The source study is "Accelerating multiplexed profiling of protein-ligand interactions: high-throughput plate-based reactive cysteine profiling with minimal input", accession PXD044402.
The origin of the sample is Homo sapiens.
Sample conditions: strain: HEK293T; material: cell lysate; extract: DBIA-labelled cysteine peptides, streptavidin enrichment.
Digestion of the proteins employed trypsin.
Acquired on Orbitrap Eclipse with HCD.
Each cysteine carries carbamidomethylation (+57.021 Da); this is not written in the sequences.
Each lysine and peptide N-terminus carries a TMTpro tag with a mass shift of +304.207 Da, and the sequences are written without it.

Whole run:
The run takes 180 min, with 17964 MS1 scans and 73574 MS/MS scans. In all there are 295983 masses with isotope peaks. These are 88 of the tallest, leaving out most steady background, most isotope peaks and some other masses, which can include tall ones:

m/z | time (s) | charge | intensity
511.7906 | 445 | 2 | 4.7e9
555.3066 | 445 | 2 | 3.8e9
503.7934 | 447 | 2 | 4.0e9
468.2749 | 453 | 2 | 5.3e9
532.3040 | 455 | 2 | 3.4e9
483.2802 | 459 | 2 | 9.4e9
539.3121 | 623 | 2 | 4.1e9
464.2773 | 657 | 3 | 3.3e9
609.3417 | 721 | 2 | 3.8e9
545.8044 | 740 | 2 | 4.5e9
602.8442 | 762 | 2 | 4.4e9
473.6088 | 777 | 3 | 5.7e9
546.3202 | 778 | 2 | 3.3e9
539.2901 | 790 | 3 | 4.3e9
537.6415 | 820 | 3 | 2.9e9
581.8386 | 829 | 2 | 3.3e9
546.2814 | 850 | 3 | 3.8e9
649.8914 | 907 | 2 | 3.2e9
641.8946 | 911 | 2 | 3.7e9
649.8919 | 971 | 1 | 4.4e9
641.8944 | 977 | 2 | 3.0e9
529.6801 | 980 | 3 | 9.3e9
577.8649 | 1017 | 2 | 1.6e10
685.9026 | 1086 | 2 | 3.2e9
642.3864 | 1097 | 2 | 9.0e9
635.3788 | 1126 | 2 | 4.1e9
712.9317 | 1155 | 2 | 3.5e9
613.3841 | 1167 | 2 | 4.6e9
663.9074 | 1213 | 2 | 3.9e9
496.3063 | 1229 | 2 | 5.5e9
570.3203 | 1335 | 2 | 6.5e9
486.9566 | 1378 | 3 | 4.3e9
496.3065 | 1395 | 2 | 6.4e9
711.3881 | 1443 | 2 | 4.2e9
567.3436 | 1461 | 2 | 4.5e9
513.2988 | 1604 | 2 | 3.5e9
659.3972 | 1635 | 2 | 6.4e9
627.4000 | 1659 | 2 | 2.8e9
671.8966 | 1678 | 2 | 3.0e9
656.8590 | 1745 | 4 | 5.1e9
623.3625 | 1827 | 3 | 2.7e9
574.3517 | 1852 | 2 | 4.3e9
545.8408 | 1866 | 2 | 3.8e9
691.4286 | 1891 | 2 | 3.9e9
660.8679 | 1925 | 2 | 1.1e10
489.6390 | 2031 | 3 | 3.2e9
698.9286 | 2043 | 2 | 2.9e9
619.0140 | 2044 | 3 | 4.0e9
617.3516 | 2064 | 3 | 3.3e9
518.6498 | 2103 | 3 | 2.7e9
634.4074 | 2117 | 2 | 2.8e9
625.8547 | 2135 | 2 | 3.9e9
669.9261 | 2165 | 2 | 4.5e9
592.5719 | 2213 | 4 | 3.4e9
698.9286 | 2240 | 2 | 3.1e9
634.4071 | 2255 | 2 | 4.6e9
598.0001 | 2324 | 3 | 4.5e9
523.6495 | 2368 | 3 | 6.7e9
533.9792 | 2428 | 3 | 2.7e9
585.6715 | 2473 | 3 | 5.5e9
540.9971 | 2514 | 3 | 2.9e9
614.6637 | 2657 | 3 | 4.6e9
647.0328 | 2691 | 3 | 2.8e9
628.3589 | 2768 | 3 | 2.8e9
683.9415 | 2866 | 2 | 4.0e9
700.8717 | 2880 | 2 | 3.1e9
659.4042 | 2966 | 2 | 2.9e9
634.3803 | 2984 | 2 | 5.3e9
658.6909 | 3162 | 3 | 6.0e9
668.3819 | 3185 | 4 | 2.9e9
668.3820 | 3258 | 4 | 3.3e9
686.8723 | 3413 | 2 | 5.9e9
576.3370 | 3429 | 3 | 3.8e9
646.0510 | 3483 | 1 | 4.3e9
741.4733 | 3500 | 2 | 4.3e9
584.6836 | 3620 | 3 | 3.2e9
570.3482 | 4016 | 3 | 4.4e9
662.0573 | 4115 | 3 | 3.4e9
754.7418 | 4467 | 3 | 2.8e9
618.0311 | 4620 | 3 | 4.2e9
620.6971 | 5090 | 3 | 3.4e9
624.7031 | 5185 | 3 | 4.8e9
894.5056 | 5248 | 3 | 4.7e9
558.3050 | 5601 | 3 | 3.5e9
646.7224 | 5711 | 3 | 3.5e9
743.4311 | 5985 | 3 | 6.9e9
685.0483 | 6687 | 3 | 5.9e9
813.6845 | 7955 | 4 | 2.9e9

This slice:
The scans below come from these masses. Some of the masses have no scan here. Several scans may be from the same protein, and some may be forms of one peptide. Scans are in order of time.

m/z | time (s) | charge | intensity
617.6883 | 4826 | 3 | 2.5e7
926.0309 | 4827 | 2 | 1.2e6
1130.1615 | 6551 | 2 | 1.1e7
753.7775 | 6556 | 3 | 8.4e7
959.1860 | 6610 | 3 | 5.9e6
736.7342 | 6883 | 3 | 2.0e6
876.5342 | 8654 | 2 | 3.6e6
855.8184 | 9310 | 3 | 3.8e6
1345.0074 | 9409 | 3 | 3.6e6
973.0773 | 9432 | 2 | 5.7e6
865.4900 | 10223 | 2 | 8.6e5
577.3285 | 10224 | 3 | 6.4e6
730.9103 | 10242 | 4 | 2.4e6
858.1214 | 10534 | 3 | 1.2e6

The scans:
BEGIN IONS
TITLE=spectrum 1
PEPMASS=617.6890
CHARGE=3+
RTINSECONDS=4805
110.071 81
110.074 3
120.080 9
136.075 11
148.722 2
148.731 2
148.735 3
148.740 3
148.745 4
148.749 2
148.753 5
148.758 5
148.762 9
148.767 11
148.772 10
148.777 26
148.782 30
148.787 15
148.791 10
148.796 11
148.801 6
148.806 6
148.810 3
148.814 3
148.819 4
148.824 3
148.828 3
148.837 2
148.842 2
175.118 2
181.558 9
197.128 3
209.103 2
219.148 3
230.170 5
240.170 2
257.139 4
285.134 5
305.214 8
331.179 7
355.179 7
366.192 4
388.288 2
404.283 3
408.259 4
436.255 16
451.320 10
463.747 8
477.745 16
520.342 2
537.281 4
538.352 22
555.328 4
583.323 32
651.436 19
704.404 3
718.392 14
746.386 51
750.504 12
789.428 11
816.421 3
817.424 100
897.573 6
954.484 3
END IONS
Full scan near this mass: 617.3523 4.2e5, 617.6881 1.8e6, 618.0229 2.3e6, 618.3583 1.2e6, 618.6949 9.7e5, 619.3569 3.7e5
Candidates, best first: {"MFYAHFVLSK": 0.99}
Protein: Double-strand-break repair protein rad21 homolog (RAD21, O60216)
Identified fragments: 110.071: immonium H | 120.080: immonium F | 136.075: immonium Y | 209.103: int. AH | 257.139: int. HF-28 | 285.134: int. HF | 305.214: intact tag | 408.259: a1 | 436.255: b1 | 451.320: y1 | 477.745: b5(2+) | 520.342: y2-18 | 538.352: y2 | 555.328: a2 | 583.323: b2 | 651.436: y3 | 718.392: a3 | 746.386: b3 | 750.504: y4 | 789.428: a4 | 817.424: b4 | 897.573: y5 | 954.484: b5

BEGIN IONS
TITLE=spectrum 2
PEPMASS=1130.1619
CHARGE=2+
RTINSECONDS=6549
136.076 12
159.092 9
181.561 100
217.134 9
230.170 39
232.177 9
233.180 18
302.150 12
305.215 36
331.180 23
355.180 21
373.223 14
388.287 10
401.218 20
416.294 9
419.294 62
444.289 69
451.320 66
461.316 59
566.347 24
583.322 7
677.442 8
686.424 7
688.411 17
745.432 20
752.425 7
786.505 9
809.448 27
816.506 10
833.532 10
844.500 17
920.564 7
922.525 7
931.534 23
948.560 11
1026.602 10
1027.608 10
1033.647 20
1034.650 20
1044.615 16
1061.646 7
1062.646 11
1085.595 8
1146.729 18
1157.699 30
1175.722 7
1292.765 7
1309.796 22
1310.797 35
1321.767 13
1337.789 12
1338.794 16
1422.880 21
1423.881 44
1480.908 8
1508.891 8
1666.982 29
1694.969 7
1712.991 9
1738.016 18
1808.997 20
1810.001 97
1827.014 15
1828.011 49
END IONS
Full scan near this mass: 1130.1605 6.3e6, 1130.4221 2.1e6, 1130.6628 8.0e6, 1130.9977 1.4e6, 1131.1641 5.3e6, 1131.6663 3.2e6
Candidates, best first: {"RPFGVSLLYIGWDK": 0.99}
Protein: Proteasome subunit alpha type-4 (PSMA4, P25789)
Identified fragments: 136.076: immonium Y | 159.092: immonium W | 302.150: int. PFG | 305.215: intact tag | 401.218: int. PFGV | 451.320: y1 | 461.316: b1 | 566.347: y2 | 677.442: a3 | 688.411: b3-17 | 745.432: b4-17 | 752.425: y3 | 809.448: y4 | 844.500: b5-17 | 920.564: a6 | 922.525: y5 | 931.534: b6-17 | 948.560: b6 | 1033.647: a7 | 1034.650: a7+i | 1044.615: b7-17 | 1061.646: b7 | 1085.595: y6 | 1157.699: b8-17 | 1309.796: a9 | 1310.797: a9+i | 1337.789: b9 | 1338.794: b9+i | 1808.997: b13

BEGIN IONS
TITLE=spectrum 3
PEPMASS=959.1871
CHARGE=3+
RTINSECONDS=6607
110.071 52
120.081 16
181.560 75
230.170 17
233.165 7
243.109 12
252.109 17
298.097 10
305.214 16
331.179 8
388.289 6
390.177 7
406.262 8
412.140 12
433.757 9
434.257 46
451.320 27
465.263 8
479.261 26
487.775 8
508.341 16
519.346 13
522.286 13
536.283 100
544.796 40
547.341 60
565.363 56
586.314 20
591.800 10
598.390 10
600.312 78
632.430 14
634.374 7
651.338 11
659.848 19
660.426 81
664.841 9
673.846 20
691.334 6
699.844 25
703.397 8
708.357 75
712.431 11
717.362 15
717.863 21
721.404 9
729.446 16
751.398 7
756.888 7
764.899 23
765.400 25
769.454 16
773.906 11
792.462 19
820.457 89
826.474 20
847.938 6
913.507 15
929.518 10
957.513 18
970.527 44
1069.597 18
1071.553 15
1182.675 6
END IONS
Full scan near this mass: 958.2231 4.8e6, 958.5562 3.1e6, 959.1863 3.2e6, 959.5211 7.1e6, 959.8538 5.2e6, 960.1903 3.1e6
Candidates, best first: {"ELICHNQFSLFLVGSGGFGGK": 0.99}
Protein: Peroxisomal multifunctional enzyme type 2 (HSD17B4, P51659)
Identified fragments: 110.071: immonium H | 120.081: immonium F | 243.109: int. NQ | 252.109: int. HN | 298.097: int. CH | 305.214: intact tag | 390.177: int. NQF | 406.262: a1 | 412.140: int. CHN | 434.257: b1 | 451.320: y1 | 479.261: b5(2+) | 508.341: y2 | 519.346: a2 | 536.283: b6(2+) | 547.341: b2 | 565.363: y3 | 591.800: b7-17(2+) | 600.312: b7(2+) | 632.430: a3 | 660.426: b3 | 664.841: b8-18(2+) | 673.846: b8(2+) | 708.357: b9-18(2+) | 712.431: y4 | 717.362: b9(2+) | 717.863: b9(2+)+i | 764.899: b10-18(2+) | 765.400: b10-18(2+)+i | 769.454: y5 | 773.906: b10(2+) | 792.462: a4 | 820.457: b4 | 826.474: y6 | 913.507: y7 | 929.518: a5 | 957.513: b5 | 970.527: y8 | 1069.597: y9 | 1071.553: b6 | 1182.675: y10

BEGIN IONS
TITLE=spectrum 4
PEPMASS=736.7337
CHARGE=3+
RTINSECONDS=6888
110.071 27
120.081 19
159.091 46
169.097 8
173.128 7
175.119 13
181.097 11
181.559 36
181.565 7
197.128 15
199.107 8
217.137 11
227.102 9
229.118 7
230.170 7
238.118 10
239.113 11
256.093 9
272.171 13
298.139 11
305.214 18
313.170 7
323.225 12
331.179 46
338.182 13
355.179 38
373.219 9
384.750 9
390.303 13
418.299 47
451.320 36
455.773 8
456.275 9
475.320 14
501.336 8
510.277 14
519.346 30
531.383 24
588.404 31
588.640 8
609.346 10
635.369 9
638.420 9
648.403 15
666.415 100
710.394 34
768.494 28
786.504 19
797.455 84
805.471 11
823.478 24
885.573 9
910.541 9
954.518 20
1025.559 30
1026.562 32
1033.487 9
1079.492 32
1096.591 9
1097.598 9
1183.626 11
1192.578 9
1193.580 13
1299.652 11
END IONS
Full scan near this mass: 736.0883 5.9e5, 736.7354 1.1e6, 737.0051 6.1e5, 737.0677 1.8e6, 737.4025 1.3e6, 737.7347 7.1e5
Candidates, best first: {"ITFMLDSAAMITVHTPR": 0.99}
Protein: Ubiquitin-like domain-containing CTD phosphatase 1 (UBLCP1, Q8WVY7)
Identified fragments: 110.071: immonium H | 120.081: immonium F | 175.119: y1 | 181.097: int. TP-18 | 199.107: int. TP | 229.118: int. LD | 239.113: int. HT | 272.171: y2 | 305.214: intact tag | 338.182: int. TVH | 373.219: y3 | 390.303: a1 | 418.299: b1 | 501.336: b2-18 | 510.277: y4 | 519.346: b2 | 609.346: y5 | 638.420: a3 | 648.403: b3-18 | 666.415: b3 | 710.394: y6 | 797.455: b4 | 805.471: y7-18 | 823.478: y7 | 910.541: b5 | 954.518: y8 | 1025.559: b6 | 1026.562: b6+i | 1096.591: y10 | 1097.598: y10+i | 1183.626: b8

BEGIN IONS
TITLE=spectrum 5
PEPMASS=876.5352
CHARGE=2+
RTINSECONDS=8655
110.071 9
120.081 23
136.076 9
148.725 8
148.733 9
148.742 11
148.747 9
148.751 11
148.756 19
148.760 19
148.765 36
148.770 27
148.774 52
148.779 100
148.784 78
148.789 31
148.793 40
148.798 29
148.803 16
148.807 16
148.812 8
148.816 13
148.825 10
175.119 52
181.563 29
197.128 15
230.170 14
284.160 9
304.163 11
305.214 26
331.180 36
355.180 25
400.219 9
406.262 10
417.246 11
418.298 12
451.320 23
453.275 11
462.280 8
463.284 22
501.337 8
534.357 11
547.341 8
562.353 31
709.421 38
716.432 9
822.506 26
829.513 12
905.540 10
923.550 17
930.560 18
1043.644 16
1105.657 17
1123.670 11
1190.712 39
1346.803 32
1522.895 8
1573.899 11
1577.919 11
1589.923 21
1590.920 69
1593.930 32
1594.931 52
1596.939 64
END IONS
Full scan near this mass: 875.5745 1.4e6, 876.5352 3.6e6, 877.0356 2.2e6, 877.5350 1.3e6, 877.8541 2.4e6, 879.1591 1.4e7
Candidates, best first: {"TGVFITLSIVLER": 0.99}
Protein: Receptor-type tyrosine-protein phosphatase F (PTPRF, P10586) (or a close relative)
Identified fragments: 120.081: immonium F | 175.119: y1 | 304.163: y2 | 305.214: intact tag | 400.219: y3-17 | 406.262: b1 | 417.246: y3 | 463.284: b2 | 534.357: a3 | 562.353: b3 | 709.421: b4 | 716.432: y6 | 822.506: b5 | 829.513: y7 | 905.540: b6-18 | 923.550: b6 | 930.560: y8 | 1043.644: y9 | 1105.657: b8-18 | 1123.670: b8 | 1190.712: y10 | 1346.803: y12

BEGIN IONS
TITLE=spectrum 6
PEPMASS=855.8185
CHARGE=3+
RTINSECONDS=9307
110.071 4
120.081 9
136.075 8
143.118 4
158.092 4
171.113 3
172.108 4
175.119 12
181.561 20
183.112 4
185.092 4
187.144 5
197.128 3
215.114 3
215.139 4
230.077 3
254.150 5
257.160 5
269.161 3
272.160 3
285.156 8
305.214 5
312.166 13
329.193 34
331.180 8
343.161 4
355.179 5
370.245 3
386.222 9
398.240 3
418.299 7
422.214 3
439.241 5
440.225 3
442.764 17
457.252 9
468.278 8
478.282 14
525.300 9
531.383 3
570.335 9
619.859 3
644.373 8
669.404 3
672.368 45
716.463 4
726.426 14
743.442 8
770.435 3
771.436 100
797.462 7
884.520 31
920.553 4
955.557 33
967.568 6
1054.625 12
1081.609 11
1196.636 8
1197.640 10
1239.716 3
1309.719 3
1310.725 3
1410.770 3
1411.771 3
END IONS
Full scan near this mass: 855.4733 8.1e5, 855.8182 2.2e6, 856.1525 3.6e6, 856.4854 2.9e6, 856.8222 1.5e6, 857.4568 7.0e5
Candidates, best first: {"YGFVIAVTTIDNIGAGVIQPGR": 0.99}
Protein: DNA-directed RNA polymerase II subunit RPB7 (POLR2G, P62487)
Identified fragments: 120.081: immonium F | 136.075: immonium Y | 143.118: int. AV-28 | 158.092: y1-17 | 171.113: int. AV | 175.119: y1 | 187.144: int. TI-28 | 197.128: int. TI-18 | 215.114: y2-17 | 215.139: int. TI | 230.077: int. DN | 254.150: int. AVT-18 | 272.160: int. AVT | 285.156: int. NIG | 305.214: intact tag | 312.166: y3-17 | 329.193: y3 | 343.161: int. IDN | 398.240: int. GVIQ | 439.241: y4-18 | 440.225: y4-17 | 457.252: y4 | 468.278: b1 | 525.300: b2 | 570.335: y5 | 644.373: a3 | 669.404: y6 | 672.368: b3 | 726.426: y7 | 743.442: a4 | 771.436: b4 | 797.462: y8 | 884.520: b5 | 955.557: b6 | 967.568: y10 | 1054.625: b7 | 1081.609: y11 | 1196.636: y12 | 1197.640: y12+i | 1309.719: y13 | 1310.725: y13+i | 1410.770: y14 | 1411.771: y14+i

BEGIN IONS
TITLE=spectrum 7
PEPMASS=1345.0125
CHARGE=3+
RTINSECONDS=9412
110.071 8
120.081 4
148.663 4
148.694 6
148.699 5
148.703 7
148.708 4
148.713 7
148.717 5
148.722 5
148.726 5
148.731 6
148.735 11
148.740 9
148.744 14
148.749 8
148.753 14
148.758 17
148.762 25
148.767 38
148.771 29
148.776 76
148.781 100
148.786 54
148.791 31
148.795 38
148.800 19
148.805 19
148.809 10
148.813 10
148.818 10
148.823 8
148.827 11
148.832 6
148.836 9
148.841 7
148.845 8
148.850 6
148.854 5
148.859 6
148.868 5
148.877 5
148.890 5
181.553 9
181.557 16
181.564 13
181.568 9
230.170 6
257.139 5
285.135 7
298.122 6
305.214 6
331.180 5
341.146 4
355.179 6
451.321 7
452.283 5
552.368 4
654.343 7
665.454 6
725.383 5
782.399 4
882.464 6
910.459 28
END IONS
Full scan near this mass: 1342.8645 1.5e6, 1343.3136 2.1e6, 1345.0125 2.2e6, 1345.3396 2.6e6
Candidates, best first: {"FSDAGQPMSFVLEFHFEPNEYFTNEVLTK via the M+1 peak": 0.85, "something else": 0.15}
Protein: Nucleosome assembly protein 1-like 1 (NAP1L1, P55209)
Identified fragments: 110.071: immonium H | 120.081: immonium F | 305.214: intact tag | 451.321: y1 | 452.283: b1 | 552.368: y2 | 654.343: b3 | 665.454: y3 | 725.383: b4 | 782.399: b5 | 882.464: a6 | 910.459: b6

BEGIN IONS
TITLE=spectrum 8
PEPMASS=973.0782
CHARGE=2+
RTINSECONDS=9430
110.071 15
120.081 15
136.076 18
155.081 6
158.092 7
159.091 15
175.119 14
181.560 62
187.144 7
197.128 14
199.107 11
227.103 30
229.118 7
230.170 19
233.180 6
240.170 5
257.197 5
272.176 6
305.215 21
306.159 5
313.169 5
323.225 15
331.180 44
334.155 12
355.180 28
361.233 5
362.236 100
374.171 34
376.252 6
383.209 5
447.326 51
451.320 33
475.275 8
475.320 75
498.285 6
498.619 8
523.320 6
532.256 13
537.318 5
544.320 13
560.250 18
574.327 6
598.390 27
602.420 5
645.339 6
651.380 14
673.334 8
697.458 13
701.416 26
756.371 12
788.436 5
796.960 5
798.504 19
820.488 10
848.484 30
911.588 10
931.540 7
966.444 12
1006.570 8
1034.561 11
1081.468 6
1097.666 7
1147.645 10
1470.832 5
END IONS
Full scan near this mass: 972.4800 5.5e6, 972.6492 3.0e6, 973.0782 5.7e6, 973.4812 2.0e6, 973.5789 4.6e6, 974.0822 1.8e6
Candidates, best first: {"GIPEFWLTVFK": 0.99}
Protein: Nucleosome assembly protein 1-like 1 (NAP1L1, P55209)
Identified fragments: 120.081: immonium F | 159.091: immonium W | 199.107: int. PE-28 | 227.103: int. PE | 305.215: intact tag | 306.159: int. FW-28 | 334.155: int. FW | 362.236: b1 | 374.171: int. PEF | 447.326: a2 | 451.320: y1 | 475.320: b2 | 560.250: int. PEFW | 598.390: y2 | 673.334: int. PEFWL | 697.458: y3 | 701.416: b4 | 798.504: y4 | 820.488: a5 | 848.484: b5 | 911.588: y5 | 1006.570: a6 | 1034.561: b6 | 1097.666: y6 | 1147.645: b7 | 1470.832: y9

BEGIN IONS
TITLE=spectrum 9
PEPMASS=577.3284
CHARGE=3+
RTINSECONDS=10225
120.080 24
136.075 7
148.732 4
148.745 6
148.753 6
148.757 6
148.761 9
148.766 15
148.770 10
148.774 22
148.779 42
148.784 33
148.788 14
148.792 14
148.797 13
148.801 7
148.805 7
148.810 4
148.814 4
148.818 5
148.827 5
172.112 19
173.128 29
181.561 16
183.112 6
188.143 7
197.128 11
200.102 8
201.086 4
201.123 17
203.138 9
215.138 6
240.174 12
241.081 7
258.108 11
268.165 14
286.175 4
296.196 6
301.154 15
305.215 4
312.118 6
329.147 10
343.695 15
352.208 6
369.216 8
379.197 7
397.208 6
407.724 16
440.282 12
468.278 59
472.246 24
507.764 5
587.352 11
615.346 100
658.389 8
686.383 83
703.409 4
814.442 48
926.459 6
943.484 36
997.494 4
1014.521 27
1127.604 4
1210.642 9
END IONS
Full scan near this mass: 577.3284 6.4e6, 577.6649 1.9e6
Candidates, best first: {"YFAQEALTVLSLA": 0.99}
Protein: Serine/threonine-protein phosphatase 2A 65 kDa regulatory subunit A alpha isoform (PPP2R1A, P30153)
Identified fragments: 120.080: immonium F | 136.075: immonium Y | 173.128: int. TV-28 | 183.112: int. TV-18 | 197.128: int. LT-18 | 200.102: int. AQ | 201.086: int. EA | 201.123: int. TV | 203.138: y2 | 215.138: int. LT | 258.108: int. QE | 268.165: int. ALT-18 | 286.175: int. ALT | 305.215: intact tag | 329.147: int. AQE | 440.282: a1 | 468.278: b1 | 587.352: a2 | 615.346: b2 | 658.389: a3 | 686.383: b3 | 814.442: b4 | 926.459: b5-17 | 943.484: b5 | 997.494: b6-17 | 1014.521: b6 | 1127.604: b7 | 1210.642: b8-18

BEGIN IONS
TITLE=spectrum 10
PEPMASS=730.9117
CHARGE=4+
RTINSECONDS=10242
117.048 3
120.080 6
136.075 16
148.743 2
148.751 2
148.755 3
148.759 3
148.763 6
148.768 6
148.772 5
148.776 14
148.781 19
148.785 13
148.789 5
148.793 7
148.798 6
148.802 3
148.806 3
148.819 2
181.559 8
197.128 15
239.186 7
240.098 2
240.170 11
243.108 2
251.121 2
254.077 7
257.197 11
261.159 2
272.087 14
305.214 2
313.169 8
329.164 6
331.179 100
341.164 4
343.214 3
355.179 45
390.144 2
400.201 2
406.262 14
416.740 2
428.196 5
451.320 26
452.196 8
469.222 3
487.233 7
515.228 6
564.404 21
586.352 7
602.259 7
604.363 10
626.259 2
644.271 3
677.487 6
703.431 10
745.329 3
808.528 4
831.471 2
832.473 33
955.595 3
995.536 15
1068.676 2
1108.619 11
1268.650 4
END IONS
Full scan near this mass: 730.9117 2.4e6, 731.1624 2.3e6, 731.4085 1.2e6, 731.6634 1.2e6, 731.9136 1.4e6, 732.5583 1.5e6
Candidates, best first: {"TPTVEYICTQQNILFMLLK": 0.99}
Protein: Calcium-binding protein 39 (CAB39, Q9Y376)
Identified fragments: 120.080: immonium F | 136.075: immonium Y | 305.214: intact tag | 390.144: int. CTQ | 406.262: b1 | 451.320: y1 | 564.404: y2 | 586.352: b3-18 | 604.363: b3 | 677.487: y3 | 703.431: b4 | 808.528: y4 | 832.473: b5 | 955.595: y5 | 995.536: b6 | 1068.676: y6 | 1108.619: b7 | 1268.650: b8

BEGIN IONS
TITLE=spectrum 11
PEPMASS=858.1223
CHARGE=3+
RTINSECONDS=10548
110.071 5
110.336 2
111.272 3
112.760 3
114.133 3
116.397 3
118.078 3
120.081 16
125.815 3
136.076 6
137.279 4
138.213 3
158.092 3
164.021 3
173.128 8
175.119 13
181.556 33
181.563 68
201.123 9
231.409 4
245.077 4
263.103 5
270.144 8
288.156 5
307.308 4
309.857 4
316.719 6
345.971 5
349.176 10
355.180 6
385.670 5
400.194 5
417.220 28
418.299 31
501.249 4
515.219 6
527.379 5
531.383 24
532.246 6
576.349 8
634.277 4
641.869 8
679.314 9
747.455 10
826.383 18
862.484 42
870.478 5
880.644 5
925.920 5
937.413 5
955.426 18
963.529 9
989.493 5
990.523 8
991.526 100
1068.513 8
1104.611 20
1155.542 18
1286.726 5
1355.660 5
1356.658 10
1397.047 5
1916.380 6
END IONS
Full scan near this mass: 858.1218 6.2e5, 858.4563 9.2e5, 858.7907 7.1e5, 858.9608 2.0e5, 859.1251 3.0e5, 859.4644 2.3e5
Candidates, best first: {"IITDDEIISLSIEFFDQNR": 0.99}
Protein: Polycomb complex protein BMI-1 (BMI1, P35226)
Identified fragments: 120.081: immonium F | 158.092: y1-17 | 173.128: int. IS-28 | 175.119: y1 | 201.123: int. IS | 245.077: int. DE | 263.103: int. FD | 270.144: int. SLS-18 | 288.156: int. SLS | 400.194: y3-17 | 417.220: y3 | 418.299: b1 | 515.219: y4-17 | 531.383: b2 | 532.246: y4 | 679.314: y5 | 747.455: b4 | 826.383: y6 | 862.484: b5 | 937.413: y7-18 | 955.426: y7 | 963.529: a6 | 991.526: b6 | 1068.513: y8 | 1104.611: b7 | 1155.542: y9 | 1286.726: b9-18 | 1355.660: y11

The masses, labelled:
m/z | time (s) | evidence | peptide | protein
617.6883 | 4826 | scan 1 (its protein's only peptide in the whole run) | MFYAHFVLSK | RAD21 (rests on one peptide)
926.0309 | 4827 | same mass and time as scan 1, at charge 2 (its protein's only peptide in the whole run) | MFYAHFVLSK | RAD21 (rests on one peptide)
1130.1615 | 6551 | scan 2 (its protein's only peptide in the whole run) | RPFGVSLLYIGWDK | PSMA4 (rests on one peptide)
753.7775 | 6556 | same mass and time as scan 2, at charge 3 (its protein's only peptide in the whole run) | RPFGVSLLYIGWDK | PSMA4 (rests on one peptide)
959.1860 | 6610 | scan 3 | ELICHNQFSLFLVGSGGFGGK | HSD17B4
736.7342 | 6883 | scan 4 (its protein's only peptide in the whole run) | ITFMLDSAAMITVHTPR | UBLCP1 (rests on one peptide)
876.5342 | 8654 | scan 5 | TGVFITLSIVLER | PTPRF (or a close relative)
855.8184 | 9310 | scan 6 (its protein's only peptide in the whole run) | YGFVIAVTTIDNIGAGVIQPGR | POLR2G (rests on one peptide)
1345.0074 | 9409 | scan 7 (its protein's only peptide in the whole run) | FSDAGQPMSFVLEFHFEPNEYFTNEVLTK via the M+1 peak | NAP1L1 (rests on one peptide)
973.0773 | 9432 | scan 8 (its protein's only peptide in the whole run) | GIPEFWLTVFK | NAP1L1 (rests on one peptide)
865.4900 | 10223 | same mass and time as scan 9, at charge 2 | YFAQEALTVLSLA | PPP2R1A
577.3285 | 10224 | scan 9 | YFAQEALTVLSLA | PPP2R1A
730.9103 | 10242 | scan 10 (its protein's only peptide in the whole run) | TPTVEYICTQQNILFMLLK | CAB39 (rests on one peptide)
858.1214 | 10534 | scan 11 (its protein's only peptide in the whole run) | IITDDEIISLSIEFFDQNR | BMI1 (rests on one peptide)

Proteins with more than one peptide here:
- Scans 7 and 8: 2 peptides of Nucleosome assembly protein 1-like 1 (NAP1L1, P55209). These scans cover residues 166-176 and 203-231 of its 391 residues.